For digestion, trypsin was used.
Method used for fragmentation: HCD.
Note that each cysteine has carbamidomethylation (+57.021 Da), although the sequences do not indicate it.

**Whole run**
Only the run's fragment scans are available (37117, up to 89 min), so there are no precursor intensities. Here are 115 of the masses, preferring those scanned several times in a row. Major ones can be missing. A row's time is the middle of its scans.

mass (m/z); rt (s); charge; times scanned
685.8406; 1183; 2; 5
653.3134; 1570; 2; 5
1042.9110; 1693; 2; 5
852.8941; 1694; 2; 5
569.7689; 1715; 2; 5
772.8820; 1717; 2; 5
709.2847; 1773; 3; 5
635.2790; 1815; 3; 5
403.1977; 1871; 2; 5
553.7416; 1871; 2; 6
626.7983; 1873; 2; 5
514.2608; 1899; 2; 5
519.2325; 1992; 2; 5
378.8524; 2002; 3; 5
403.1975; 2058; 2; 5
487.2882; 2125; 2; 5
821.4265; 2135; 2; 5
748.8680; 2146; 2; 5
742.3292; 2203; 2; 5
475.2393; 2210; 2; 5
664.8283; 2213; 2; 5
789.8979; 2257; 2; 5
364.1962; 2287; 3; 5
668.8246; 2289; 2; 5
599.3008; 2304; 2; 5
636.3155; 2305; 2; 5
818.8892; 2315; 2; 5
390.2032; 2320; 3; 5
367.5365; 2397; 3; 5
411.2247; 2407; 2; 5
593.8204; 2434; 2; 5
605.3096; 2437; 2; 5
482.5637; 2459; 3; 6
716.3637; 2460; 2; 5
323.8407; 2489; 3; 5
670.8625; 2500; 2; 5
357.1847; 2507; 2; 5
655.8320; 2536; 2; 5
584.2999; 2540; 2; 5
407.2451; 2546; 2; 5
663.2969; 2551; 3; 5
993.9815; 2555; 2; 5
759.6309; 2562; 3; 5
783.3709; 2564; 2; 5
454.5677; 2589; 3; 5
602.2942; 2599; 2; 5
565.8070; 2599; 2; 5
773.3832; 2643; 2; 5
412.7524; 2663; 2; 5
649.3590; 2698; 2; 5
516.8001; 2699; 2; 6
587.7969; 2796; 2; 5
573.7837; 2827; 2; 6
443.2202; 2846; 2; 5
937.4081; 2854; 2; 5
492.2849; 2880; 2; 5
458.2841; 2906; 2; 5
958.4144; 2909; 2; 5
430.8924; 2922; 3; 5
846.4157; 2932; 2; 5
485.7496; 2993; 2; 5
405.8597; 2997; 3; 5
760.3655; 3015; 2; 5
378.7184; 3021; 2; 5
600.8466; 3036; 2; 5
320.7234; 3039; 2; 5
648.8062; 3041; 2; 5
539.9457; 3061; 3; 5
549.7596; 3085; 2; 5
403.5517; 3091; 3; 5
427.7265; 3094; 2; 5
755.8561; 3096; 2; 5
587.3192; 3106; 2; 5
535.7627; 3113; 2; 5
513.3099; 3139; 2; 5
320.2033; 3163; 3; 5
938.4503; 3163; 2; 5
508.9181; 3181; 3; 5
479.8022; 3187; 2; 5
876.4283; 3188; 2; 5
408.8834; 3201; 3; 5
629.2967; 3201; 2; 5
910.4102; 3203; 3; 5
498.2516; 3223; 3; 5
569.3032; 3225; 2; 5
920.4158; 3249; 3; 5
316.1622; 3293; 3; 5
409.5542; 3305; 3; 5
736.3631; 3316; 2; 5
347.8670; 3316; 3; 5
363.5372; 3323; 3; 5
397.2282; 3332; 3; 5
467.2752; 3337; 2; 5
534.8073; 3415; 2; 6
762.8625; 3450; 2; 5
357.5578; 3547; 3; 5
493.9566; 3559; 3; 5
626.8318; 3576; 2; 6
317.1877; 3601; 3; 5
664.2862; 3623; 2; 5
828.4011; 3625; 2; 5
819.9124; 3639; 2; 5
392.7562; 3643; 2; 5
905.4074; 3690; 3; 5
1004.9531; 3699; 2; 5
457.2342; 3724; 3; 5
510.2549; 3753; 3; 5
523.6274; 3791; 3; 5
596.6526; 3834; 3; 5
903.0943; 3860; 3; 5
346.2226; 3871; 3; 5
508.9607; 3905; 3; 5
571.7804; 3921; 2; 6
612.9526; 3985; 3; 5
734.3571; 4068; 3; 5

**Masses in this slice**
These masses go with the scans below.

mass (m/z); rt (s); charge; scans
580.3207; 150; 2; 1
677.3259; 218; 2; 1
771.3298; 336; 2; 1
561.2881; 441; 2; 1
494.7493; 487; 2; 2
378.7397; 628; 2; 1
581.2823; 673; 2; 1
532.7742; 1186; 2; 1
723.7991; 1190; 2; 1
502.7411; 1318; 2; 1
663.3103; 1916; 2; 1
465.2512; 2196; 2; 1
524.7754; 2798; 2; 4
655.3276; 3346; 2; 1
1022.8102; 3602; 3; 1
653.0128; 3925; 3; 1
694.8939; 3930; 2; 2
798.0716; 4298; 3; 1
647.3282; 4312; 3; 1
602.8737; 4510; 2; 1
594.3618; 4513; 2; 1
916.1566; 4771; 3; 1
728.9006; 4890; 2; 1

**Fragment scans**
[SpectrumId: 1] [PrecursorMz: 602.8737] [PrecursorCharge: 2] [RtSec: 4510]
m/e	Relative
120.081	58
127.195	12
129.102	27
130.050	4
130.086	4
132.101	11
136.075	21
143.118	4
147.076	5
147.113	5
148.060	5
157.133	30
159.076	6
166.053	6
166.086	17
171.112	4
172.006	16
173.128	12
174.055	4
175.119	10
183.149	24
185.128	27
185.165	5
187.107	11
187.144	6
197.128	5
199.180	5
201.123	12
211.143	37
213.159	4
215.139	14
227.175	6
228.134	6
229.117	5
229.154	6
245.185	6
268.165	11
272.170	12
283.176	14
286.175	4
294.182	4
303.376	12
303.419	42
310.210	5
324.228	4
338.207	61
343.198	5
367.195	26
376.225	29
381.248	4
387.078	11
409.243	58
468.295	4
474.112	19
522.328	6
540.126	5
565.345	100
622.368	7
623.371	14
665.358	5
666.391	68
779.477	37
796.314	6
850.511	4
Hits: {"QILALTPPVPR": "75%", "QLLALTPPVPR": "25%"}
I/L variants: identical fragment masses.
Peak labels (first sequence): y1 at 175.119, y2 at 272.170, y4 at 468.295, y5 at 565.345, y5(2+) at 283.176, y6 at 666.391, y7 at 779.477, y8 at 850.511, b3-17 at 338.207, b4-17 at 409.243, b5-17 at 522.328, b6-17 at 623.371, int(ALT-18) at 268.165, int(ALT) at 286.175, int(PPV) at 294.182

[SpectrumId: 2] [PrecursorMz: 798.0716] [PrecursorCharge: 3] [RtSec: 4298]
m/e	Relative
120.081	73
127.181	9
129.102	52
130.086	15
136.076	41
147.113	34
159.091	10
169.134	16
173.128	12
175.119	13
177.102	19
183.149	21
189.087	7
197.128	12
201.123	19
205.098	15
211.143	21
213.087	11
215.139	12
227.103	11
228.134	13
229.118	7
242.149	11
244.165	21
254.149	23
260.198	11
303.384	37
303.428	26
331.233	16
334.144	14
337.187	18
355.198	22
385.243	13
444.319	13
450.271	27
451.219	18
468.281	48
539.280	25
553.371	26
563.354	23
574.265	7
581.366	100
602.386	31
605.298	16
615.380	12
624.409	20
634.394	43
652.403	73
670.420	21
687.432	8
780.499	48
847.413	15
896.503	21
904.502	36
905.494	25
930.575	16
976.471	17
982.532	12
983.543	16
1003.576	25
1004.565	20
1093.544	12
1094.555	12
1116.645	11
Hits: {"KN[+0.9840]TGPVTVVVGDTFEEIVM[+15.9949]DPK": "25%", "KNTGPVTVVVGDTFEEIVM[+15.9949]DPK with an M+1 precursor": "15%", "none of these": "60%"}
The 1 Da shift has two readings: isotope or deamidation.
Peak labels (first sequence): y1 at 147.113, y2 at 244.165, y5 at 605.298, y7 at 847.413, y8 at 976.471, y1-18 at 129.102, y1-17 at 130.086, b2-17 at 227.103, imm F at 120.081

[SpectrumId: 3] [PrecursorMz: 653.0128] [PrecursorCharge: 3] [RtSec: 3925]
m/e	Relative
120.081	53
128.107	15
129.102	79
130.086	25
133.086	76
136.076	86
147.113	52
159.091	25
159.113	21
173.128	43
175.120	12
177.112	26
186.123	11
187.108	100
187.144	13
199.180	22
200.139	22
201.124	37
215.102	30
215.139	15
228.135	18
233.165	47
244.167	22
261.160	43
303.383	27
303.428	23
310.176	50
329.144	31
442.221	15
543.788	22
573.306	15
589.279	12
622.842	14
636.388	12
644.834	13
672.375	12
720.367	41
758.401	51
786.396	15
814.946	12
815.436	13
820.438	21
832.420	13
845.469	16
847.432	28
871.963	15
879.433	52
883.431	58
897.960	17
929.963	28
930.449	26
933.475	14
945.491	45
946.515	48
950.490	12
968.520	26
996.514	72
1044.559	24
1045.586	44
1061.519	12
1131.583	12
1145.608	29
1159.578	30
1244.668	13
Hits: {"DVNLGDVVTVGQCRPLSK": "99%"}
Peak labels: y1 at 147.113, y8 at 945.491, y9 at 1044.559, y10 at 1145.608, y10(2+) at 573.306, y11 at 1244.668, y11(2+) at 622.842, y12(2+) at 672.375, y14(2+) at 758.401, y15(2+) at 814.946, y16(2+) at 871.963, b2 at 215.102, b3 at 329.144, y1-18 at 129.102, y1-17 at 130.086, a2 at 187.108

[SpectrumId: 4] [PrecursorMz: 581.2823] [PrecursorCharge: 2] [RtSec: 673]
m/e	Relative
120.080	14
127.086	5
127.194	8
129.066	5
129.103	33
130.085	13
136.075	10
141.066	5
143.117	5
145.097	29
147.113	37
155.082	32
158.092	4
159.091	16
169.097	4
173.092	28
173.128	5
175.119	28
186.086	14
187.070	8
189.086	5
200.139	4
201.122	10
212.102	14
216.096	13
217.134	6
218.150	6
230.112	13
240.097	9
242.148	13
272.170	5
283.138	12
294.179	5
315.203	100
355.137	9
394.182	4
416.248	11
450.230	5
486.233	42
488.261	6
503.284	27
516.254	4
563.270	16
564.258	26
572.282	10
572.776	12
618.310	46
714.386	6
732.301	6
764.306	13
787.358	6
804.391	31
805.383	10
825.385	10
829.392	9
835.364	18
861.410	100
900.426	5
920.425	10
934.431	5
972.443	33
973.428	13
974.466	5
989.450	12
Hits: {"ATQGWDSTPAK": "99%"}
Peak labels: y1 at 147.113, y2 at 218.150, y3 at 315.203, y4 at 416.248, y5 at 503.284, y6 at 618.310, y7 at 804.391, y8 at 861.410, b2 at 173.092, y1-18 at 129.103, y1-17 at 130.085, y2-18 at 200.139, y2-17 at 201.122, y7-17 at 787.358, y7-17(2+) at 394.182, y9-17 at 972.443, y9-18(2+) at 486.233, b2-18 at 155.082, b3-18 at 283.138, a2 at 145.097, prec-18(2+) at 572.282, int(QG-28) at 158.092, int(PA) at 169.097, int(QG) at 186.086, int(ST) at 189.086, int(TQ-18) at 212.102, int(TQ) at 230.112, imm W at 159.091

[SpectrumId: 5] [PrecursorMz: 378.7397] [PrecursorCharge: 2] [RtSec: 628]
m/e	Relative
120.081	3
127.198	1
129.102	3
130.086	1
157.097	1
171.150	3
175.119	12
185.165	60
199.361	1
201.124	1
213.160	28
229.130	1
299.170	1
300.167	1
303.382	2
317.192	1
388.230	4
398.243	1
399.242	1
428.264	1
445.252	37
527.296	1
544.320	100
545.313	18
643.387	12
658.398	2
Hits: {"IVVGAAAR": "99%"}
Peak labels: y1 at 175.119, y3 at 317.192, y4 at 388.230, y5 at 445.252, y6 at 544.320, y7 at 643.387, b2 at 213.160, y2-17 at 229.130, y3-17 at 300.167, y6-17 at 527.296, a2 at 185.165, int(VG-28) at 129.102, int(VG) at 157.097, int(VGAA) at 299.170

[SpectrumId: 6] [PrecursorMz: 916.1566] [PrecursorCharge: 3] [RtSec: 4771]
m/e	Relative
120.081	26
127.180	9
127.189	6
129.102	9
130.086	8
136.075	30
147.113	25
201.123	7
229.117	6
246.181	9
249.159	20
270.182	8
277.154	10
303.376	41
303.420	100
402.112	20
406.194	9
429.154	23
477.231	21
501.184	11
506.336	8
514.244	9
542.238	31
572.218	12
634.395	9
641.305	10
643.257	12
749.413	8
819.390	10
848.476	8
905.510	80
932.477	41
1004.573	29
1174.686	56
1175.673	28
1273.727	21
Hits: {"YIEAIENVPCGNIVGLVGVDQFLVK": "99%"}
Peak labels: y1 at 147.113, y2 at 246.181, y4 at 506.336, y5 at 634.395, y6 at 749.413, y7 at 848.476, y8 at 905.510, y9 at 1004.573, y11 at 1174.686, y12 at 1273.727, b2 at 277.154, b3 at 406.194, b4 at 477.231, b8 at 932.477, y1-18 at 129.102, y1-17 at 130.086, a2 at 249.159, int(IVG) at 270.182, int(PCGN) at 429.154, int(PCGNI) at 542.238, int(PCGNIV) at 641.305, imm F at 120.081, imm Y at 136.075

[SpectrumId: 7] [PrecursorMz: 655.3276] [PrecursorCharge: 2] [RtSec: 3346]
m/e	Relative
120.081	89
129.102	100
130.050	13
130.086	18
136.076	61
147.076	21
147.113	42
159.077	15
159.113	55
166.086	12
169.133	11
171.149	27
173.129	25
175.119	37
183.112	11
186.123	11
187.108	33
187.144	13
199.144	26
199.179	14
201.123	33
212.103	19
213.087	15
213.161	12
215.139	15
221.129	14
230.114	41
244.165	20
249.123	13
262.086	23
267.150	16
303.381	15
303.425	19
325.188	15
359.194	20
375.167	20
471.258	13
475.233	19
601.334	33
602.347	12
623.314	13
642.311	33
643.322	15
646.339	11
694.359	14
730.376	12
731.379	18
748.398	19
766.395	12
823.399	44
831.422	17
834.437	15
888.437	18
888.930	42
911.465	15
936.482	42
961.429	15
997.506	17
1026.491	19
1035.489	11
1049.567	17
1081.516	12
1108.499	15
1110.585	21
Hits: not identified

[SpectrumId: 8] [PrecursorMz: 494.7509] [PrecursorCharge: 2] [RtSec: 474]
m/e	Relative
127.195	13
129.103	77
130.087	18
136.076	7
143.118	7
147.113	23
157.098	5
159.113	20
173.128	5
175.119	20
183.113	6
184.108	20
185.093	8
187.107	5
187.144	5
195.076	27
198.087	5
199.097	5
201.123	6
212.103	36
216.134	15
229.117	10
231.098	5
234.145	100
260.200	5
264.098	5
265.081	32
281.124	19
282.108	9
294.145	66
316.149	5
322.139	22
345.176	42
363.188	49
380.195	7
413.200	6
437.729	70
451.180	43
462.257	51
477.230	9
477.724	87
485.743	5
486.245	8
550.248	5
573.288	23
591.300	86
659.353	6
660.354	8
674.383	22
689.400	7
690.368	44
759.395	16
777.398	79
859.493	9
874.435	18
Hits: {"NPSVEVESK": "99%"}
Peak labels: y1 at 147.113, y2 at 234.145, y3 at 363.188, y4 at 462.257, y5 at 591.300, y6 at 690.368, y7 at 777.398, y8(2+) at 437.729, b2 at 212.103, y1-18 at 129.103, y1-17 at 130.087, y2-18 at 216.134, y3-18 at 345.176, y5-18 at 573.288, y7-18 at 759.395, b2-17 at 195.076, b3-18 at 281.124, b3-17 at 282.108, b4-18 at 380.195, a2 at 184.108, prec-18(2+) at 485.743, int(PS-28) at 157.098, int(SV-28) at 159.113, int(PS) at 185.093, int(SV) at 187.107, int(VE-28) at 201.123, int(VE) at 229.117, int(SVE) at 316.149

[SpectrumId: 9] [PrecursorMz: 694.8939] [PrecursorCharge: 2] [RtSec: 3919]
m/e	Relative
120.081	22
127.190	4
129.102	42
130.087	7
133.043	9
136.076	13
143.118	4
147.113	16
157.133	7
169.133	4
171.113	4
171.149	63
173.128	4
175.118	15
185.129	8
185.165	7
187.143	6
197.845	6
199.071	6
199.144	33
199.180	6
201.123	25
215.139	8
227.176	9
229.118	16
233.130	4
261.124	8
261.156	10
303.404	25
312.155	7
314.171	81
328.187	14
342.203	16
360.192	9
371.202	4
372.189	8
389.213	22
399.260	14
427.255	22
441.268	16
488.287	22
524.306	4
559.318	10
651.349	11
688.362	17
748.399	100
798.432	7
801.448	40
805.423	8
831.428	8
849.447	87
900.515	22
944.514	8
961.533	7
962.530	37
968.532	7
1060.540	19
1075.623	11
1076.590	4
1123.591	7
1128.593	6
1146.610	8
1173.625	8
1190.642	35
Hits: {"VVDLLTPYVQGGK": "99%"}
Peak labels: y1 at 147.113, y3 at 261.156, y4 at 389.213, y5 at 488.287, y6 at 651.349, y7 at 748.399, y8 at 849.447, y9 at 962.530, y10 at 1075.623, y11 at 1190.642, b2 at 199.144, b3 at 314.171, b4 at 427.255, y1-18 at 129.102, y1-17 at 130.087, y4-18 at 371.202, y4-17 at 372.189, y8-18 at 831.428, y9-18 at 944.514, y11-17 at 1173.625, a2 at 171.149, a4 at 399.260, int(LT-28) at 187.143, int(LL-28) at 199.180, int(DL-28) at 201.123, int(LT) at 215.139, int(LL) at 227.176, int(DL) at 229.118, int(PY-28) at 233.130, int(PY) at 261.124, int(VDL) at 328.187, int(DLL) at 342.203, int(PYV) at 360.192, int(VDLL) at 441.268, imm Y at 136.076

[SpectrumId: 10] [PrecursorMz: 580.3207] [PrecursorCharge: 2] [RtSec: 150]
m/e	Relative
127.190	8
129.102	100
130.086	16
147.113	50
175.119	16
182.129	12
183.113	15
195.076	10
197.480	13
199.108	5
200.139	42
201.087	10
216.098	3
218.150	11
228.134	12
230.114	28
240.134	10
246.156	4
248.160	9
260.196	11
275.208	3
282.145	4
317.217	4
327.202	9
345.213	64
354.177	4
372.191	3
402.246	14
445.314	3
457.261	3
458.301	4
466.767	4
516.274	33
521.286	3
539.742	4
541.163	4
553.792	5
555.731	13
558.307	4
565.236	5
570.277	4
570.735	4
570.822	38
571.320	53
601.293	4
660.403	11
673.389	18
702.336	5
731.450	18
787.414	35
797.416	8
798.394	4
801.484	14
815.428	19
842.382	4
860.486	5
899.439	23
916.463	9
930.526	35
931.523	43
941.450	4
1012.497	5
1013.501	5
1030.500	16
Hits: {"TQEKNTLPTK": "99%"}
Peak labels: y1 at 147.113, y2 at 248.160, y3 at 345.213, y4 at 458.301, y6 at 673.389, y7 at 801.484, y8 at 930.526, b2 at 230.114, b5 at 601.293, b6 at 702.336, b7 at 815.428, y1-18 at 129.102, y1-17 at 130.086, y3-18 at 327.202, y9-17(2+) at 521.286, b7-18 at 797.416, b7-17 at 798.394, prec-18(2+) at 571.320, int(EKN-18) at 354.177, int(EKN) at 372.191

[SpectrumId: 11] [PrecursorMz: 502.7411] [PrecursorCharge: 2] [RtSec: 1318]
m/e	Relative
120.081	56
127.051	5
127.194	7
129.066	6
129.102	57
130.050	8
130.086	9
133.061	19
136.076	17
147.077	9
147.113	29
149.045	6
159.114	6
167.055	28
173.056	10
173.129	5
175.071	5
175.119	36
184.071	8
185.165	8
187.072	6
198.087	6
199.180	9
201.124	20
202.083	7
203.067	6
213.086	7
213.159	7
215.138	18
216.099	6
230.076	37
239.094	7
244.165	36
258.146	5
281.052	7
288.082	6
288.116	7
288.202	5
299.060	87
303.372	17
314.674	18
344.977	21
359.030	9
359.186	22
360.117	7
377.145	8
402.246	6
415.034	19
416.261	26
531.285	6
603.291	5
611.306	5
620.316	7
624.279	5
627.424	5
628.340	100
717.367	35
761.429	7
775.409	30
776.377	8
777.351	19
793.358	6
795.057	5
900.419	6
Hits: {"NDFPDQIR": "99%"}
Peak labels: y1 at 175.119, y2 at 288.202, y3 at 416.261, y4 at 531.285, y5 at 628.340, y5(2+) at 314.674, y6 at 775.409, b2 at 230.076, b3 at 377.145, b3-17 at 360.117, a2 at 202.083, imm F at 120.081

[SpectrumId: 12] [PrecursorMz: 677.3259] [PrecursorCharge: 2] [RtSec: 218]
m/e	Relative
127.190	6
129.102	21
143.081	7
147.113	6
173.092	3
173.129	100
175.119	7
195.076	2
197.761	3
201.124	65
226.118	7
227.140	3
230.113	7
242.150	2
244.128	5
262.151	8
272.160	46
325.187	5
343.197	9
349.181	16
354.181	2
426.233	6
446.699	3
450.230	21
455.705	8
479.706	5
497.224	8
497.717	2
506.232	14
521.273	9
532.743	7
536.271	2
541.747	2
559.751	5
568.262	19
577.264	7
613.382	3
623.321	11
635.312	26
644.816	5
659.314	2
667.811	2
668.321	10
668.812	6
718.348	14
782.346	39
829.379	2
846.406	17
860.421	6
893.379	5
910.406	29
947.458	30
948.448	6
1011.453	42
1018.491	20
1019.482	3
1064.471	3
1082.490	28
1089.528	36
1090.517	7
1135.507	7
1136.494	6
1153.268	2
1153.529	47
Hits: {"TVAATQM[+15.9949]NATSSR": "99%"}
Peak labels: y1 at 175.119, y2 at 262.151, y3 at 349.181, y4 at 450.230, y5 at 521.273, y6 at 635.312, y7 at 782.346, y8 at 910.406, y8(2+) at 455.705, y9 at 1011.453, y9(2+) at 506.232, y10 at 1082.490, y10(2+) at 541.747, y11 at 1153.529, y11(2+) at 577.264, b2 at 201.124, b3 at 272.160, b4 at 343.197, y7-64 at 718.348, y8-64 at 846.406, y8-17 at 893.379, y8-18(2+) at 446.699, y9-64 at 947.458, y9-18(2+) at 497.224, y9-17(2+) at 497.717, y10-64 at 1018.491, y10-18 at 1064.471, y10-18(2+) at 532.743, y11-64 at 1089.528, y11-18 at 1135.507, y11-17 at 1136.494, y11-18(2+) at 568.262, b4-18 at 325.187, b5-18 at 426.233, a2 at 173.129, prec-18(2+) at 668.321, prec-17(2+) at 668.812, int(AA) at 143.081, int(AT) at 173.092, int(AAT-18) at 226.118, int(TQ) at 230.113, int(VAA) at 242.150, int(AAT) at 244.128

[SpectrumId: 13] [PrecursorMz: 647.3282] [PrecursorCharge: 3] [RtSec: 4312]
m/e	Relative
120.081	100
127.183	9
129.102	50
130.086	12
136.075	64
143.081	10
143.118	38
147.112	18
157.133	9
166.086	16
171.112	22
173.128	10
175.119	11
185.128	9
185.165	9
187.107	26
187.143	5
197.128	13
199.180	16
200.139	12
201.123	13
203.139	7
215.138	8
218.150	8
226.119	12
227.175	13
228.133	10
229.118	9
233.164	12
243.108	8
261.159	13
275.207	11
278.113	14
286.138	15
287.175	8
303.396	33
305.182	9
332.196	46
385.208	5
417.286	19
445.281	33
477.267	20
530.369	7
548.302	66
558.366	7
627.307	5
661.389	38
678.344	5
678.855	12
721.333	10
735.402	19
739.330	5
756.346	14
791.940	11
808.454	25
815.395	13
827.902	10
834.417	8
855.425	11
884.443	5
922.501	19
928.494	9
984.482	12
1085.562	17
Hits: {"AVDVNQEVYNFLATASAK": "99%"}
Peak labels: y1 at 147.112, y2 at 218.150, y3 at 305.182, y5 at 477.267, y6 at 548.302, y7 at 661.389, y8 at 808.454, y9 at 922.501, y10 at 1085.562, b2 at 171.112, b3 at 286.138, b4 at 385.208, b6 at 627.307, b7 at 756.346, b8 at 855.425, y1-18 at 129.102, y1-17 at 130.086, y2-18 at 200.139, y2-17 at 201.123, y3-18 at 287.175, b7-17 at 739.330, a2 at 143.118, int(LA-28) at 157.133, int(LA) at 185.128, int(EV) at 229.118, int(FL-28) at 233.164, int(NQ) at 243.108, int(FL) at 261.159, int(YN) at 278.113, int(FLA) at 332.196, imm F at 120.081, imm Y at 136.075

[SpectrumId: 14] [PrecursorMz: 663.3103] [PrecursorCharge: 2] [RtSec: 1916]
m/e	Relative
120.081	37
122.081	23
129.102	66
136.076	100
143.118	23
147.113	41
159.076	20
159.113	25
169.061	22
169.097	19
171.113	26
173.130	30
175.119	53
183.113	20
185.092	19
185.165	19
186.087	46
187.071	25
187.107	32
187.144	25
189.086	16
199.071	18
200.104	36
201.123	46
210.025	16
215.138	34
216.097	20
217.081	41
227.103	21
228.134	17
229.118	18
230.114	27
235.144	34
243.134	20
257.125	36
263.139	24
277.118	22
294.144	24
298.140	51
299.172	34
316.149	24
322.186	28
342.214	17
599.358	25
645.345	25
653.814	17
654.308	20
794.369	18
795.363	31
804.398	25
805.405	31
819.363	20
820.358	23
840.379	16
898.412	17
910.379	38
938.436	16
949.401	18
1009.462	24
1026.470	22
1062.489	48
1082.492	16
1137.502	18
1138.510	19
Hits: {"VSEVDTEQDFR with an M+1 precursor": "99%"}
Peak labels: y1 at 175.119, y2 at 322.186, y6 at 795.363, y7 at 910.379, y8 at 1009.462, y9 at 1138.510, b2 at 187.107, b3 at 316.149, b2-18 at 169.097, b3-18 at 298.140, a2 at 159.113, imm F at 120.081

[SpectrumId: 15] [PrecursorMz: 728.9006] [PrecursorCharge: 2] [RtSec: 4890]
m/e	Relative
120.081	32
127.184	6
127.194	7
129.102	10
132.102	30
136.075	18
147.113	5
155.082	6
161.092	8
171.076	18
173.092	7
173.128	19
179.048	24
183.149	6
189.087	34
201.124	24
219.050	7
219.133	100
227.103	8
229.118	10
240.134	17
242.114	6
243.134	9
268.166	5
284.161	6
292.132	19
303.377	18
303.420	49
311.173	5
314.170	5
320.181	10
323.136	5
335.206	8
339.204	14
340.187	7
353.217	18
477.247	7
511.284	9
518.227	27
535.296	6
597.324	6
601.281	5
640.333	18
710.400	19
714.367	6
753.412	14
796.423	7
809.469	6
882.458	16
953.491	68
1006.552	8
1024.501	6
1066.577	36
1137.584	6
Hits: {"[-17.0265]-QKLSAEIEALATSL": "99%"}
Peak labels: y1 at 132.102, y2 at 219.133, y3 at 320.181, b2 at 240.134, b3 at 353.217, b5 at 511.284, b6 at 640.333, b7 at 753.412, b8 at 882.458, b9 at 953.491, b9(2+) at 477.247, b10 at 1066.577, y2-18 at 201.124, b3-18 at 335.206, int(AT-18) at 155.082, int(TS-28) at 161.092, int(TS-18) at 171.076, int(AT) at 173.092, int(TS) at 189.087, int(EI) at 243.134, int(AEI) at 314.170

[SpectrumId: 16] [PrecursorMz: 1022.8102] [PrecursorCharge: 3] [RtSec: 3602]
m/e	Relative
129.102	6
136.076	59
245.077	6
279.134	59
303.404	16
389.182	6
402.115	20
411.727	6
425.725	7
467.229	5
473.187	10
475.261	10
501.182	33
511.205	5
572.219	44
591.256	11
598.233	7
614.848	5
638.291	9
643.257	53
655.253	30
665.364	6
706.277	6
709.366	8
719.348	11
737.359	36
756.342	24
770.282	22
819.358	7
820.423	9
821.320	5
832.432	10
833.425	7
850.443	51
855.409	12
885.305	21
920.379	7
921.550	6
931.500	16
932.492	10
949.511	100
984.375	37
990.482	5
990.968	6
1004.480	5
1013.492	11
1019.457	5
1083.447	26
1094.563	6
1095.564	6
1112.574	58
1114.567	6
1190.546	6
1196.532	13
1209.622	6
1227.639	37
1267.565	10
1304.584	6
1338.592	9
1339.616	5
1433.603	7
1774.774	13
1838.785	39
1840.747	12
Hits: unidentified

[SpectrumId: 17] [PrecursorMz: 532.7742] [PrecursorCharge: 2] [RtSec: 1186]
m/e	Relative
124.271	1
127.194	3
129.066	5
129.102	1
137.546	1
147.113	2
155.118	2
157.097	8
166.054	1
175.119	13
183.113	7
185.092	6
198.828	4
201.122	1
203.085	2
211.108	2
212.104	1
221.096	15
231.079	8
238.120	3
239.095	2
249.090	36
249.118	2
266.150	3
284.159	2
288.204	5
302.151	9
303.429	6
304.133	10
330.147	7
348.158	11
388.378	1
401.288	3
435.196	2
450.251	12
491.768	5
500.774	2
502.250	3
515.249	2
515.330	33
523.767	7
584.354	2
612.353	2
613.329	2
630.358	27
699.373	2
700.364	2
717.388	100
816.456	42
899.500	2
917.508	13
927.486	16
Hits: {"M[+15.9949]TVSDNILR": "99%"}
Peak labels: y1 at 175.119, y2 at 288.204, y3 at 401.288, y4 at 515.330, y5 at 630.358, y6 at 717.388, y7 at 816.456, y8 at 917.508, b2 at 249.090, b3 at 348.158, b4 at 435.196, y5-18 at 612.353, y5-17 at 613.329, y6-18 at 699.373, y6-17 at 700.364, y8-18 at 899.500, y8-18(2+) at 450.251, b2-64 at 185.092, b2-18 at 231.079, b3-64 at 284.159, b3-18 at 330.147, a2 at 221.096, prec-64(2+) at 500.774, prec-18(2+) at 523.767, int(TV-18) at 183.113, int(TV) at 201.122

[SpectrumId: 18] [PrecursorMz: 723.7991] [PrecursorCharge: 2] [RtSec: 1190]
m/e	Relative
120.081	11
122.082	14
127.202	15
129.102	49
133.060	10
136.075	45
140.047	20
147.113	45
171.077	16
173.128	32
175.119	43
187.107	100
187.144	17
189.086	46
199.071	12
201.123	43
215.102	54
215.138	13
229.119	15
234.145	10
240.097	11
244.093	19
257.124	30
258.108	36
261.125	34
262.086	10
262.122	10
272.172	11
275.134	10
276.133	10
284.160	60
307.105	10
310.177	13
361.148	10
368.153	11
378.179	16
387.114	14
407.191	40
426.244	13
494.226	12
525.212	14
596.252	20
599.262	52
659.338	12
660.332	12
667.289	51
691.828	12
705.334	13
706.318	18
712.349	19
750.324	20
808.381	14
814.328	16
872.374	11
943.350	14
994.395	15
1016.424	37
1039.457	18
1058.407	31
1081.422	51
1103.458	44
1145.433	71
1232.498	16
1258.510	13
Hits: {"STLSDEM[+15.9949]AAM[+15.9949]CAK": "99%"}
Peak labels: y1 at 147.113, y3 at 378.179, y4 at 525.212, y5 at 596.252, y6 at 667.289, y7 at 814.328, y8 at 943.350, y9 at 1058.407, y10 at 1145.433, y11 at 1258.510, b2 at 189.086, y1-18 at 129.102, y2-17 at 201.123, y3-17 at 361.148, y7-64 at 750.324, y9-64 at 994.395, y10-64 at 1081.422, b2-18 at 171.077, b3-18 at 284.160

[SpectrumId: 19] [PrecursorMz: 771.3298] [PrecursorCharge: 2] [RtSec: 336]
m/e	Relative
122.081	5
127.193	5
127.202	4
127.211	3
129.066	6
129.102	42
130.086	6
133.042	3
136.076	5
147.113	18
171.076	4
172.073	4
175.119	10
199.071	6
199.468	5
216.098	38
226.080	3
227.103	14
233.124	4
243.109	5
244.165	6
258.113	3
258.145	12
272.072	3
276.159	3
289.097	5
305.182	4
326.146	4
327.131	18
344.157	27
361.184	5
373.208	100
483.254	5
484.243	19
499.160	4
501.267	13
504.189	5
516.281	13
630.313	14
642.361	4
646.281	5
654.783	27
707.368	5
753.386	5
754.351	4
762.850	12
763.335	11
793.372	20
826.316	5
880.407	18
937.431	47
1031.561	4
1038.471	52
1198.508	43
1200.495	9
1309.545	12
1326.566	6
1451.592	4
Hits: {"TNQCTGSYEQPEK": "99%"}
Peak labels: y1 at 147.113, y2 at 276.159, y3 at 373.208, y4 at 501.267, y5 at 630.313, y6 at 793.372, y7 at 880.407, y8 at 937.431, y9 at 1038.471, y10 at 1198.508, y11 at 1326.566, b2 at 216.098, b3 at 344.157, b4 at 504.189, y1-18 at 129.102, y1-17 at 130.086, y2-18 at 258.145, y4-18 at 483.254, y4-17 at 484.243, y11-17 at 1309.545, y11-18(2+) at 654.783, b2-17 at 199.071, b3-18 at 326.146, b3-17 at 327.131, int(PE) at 227.103, int(NQ) at 243.109, int(QC) at 289.097, imm C(cam) at 133.042, imm Y at 136.076

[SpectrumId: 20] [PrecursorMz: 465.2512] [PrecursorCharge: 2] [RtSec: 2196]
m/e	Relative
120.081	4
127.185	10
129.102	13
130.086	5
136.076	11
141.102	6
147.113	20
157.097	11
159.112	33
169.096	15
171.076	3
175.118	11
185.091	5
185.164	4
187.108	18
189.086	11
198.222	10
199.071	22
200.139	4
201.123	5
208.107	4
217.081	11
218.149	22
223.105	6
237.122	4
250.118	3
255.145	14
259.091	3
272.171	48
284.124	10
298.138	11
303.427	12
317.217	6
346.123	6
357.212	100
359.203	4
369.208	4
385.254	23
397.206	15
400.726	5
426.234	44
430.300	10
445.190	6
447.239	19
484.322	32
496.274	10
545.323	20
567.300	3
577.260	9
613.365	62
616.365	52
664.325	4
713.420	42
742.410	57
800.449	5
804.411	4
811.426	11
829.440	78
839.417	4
Hits: {"[+42.0106]-SSPADLVAK": "99%"}
Peak labels: y1 at 147.113, y2 at 218.149, y3 at 317.217, y4 at 430.300, y5 at 545.323, y6 at 616.365, y7 at 713.420, y7(2+) at 357.212, y8 at 800.449, y8(2+) at 400.726, b2 at 217.081, y1-18 at 129.102, y1-17 at 130.086, y2-18 at 200.139, y2-17 at 201.123, b2-18 at 199.071, a2 at 189.086, int(PAD) at 284.124, int(PADL) at 397.206, int(PADLV) at 496.274
Probably mixed in: VSEEVLPR (2+, m/z 464.76): y1 at 175.118, b2 at 187.108, y2 at 272.171, y3 at 385.254, b4 at 445.190, y4 at 484.322, y5 at 613.365, y6 at 742.410, y7 at 829.440

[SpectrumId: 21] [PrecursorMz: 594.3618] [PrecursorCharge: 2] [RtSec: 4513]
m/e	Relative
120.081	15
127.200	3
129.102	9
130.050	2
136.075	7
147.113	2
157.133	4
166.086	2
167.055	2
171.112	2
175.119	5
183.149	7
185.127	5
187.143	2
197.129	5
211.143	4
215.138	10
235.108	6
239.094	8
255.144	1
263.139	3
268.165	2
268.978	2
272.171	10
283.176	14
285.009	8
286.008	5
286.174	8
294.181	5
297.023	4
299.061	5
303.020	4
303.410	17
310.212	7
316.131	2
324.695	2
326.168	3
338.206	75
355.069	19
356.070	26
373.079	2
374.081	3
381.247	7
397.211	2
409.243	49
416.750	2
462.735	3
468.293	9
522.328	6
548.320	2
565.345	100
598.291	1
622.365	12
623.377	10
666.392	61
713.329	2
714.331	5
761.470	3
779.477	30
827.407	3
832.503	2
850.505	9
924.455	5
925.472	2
Hits: {"[-17.0265]-QILALTPPVPR": "75%", "[-17.0265]-QLLALTPPVPR": "25%"}
I/L variants: identical fragment masses.
Peak labels (first sequence): y1 at 175.119, y2 at 272.171, y4 at 468.293, y5 at 565.345, y5(2+) at 283.176, y6 at 666.392, y7 at 779.477, y8 at 850.505, b3 at 338.206, b4 at 409.243, b5 at 522.328, b6 at 623.377, y2-17 at 255.144, y5-17 at 548.320, y6-18(2+) at 324.695, y7-18 at 761.470, y8-18 at 832.503, y8-18(2+) at 416.750, a2 at 197.129, a3 at 310.212, a4 at 381.247, int(LA-28) at 157.133, int(LA) at 185.127, int(LT-28) at 187.143, int(LT) at 215.138, int(ALT-18) at 268.165, int(ALT) at 286.174, int(PPV) at 294.181

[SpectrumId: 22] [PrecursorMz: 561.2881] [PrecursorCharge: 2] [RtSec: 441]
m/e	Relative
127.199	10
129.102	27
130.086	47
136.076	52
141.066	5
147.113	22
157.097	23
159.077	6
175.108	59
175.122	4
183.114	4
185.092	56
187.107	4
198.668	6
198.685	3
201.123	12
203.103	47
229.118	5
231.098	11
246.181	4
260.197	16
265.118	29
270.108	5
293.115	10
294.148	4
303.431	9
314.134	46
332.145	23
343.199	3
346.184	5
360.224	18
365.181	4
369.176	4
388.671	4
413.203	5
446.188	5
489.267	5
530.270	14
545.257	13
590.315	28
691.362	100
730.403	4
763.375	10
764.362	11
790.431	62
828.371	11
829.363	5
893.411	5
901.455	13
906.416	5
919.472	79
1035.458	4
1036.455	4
Hits: {"TTEVTTENVK": "99%"}
Peak labels: y1 at 147.113, y2 at 246.181, y3 at 360.224, y4 at 489.267, y5 at 590.315, y6 at 691.362, y6(2+) at 346.184, y7 at 790.431, y8 at 919.472, b2 at 203.103, b3 at 332.145, y1-18 at 129.102, y1-17 at 130.086, y3-17 at 343.199, y8-18 at 901.455, b2-18 at 185.092, b3-18 at 314.134, b4-18 at 413.203, a2 at 175.108, int(VT-18) at 183.114, int(VT) at 201.123, int(EV) at 229.118, int(TE) at 231.098, int(TTEN) at 446.188

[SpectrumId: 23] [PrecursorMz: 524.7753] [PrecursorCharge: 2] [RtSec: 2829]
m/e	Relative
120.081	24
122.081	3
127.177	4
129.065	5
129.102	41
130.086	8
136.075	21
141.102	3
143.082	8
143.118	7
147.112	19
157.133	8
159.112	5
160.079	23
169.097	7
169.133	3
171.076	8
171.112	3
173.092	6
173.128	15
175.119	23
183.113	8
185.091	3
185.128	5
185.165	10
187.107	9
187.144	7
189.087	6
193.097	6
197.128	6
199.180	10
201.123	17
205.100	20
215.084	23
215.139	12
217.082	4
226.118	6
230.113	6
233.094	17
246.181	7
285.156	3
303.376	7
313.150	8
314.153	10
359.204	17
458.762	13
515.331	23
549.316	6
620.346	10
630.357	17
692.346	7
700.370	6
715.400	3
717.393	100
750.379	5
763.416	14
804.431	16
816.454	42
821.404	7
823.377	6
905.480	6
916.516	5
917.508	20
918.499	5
Compared with scan 17, this peptide measures about 16.00 Da lighter. Recurring here: that scan's y1, y4, y5, y6, y7 and y8. Shifted by that mass: that scan's b2 to 233.094.
Hits: {"MTVSDNILR": "99%"}
Peak labels: y1 at 175.119, y4 at 515.331, y5 at 630.357, y6 at 717.393, y6(2+) at 359.204, y7 at 816.454, y8 at 917.508, b2 at 233.094, y6-17 at 700.370, b2-18 at 215.084, b3-18 at 314.153, a2 at 205.100, int(VS-28) at 159.112, int(VS-18) at 169.097, int(TV-28) at 173.128, int(TV-18) at 183.113, int(VS) at 187.107, int(TV) at 201.123

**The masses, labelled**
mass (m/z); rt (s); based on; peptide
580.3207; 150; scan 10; TQEKNTLPTK
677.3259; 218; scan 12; TVAATQM[+15.9949]NATSSR
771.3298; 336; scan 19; TNQCTGSYEQPEK
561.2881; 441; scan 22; TTEVTTENVK
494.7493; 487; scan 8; NPSVEVESK
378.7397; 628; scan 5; IVVGAAAR
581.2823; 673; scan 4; ATQGWDSTPAK
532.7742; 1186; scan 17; M[+15.9949]TVSDNILR
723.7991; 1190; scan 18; STLSDEM[+15.9949]AAM[+15.9949]CAK
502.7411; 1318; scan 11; NDFPDQIR
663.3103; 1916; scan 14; VSEVDTEQDFR with an M+1 precursor
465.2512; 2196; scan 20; [+42.0106]-SSPADLVAK
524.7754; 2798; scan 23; MTVSDNILR
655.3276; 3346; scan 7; unlabelled
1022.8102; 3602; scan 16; unlabelled
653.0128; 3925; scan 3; DVNLGDVVTVGQCRPLSK
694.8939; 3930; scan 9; VVDLLTPYVQGGK
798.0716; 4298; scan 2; KN[+0.9840]TGPVTVVVGDTFEEIVM[+15.9949]DPK (only a guess)
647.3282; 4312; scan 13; AVDVNQEVYNFLATASAK
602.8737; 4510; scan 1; QILALTPPVPR (I or L uncertain)
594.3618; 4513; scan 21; [-17.0265]-QILALTPPVPR (I or L uncertain)
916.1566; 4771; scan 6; YIEAIENVPCGNIVGLVGVDQFLVK
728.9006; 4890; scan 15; [-17.0265]-QKLSAEIEALATSL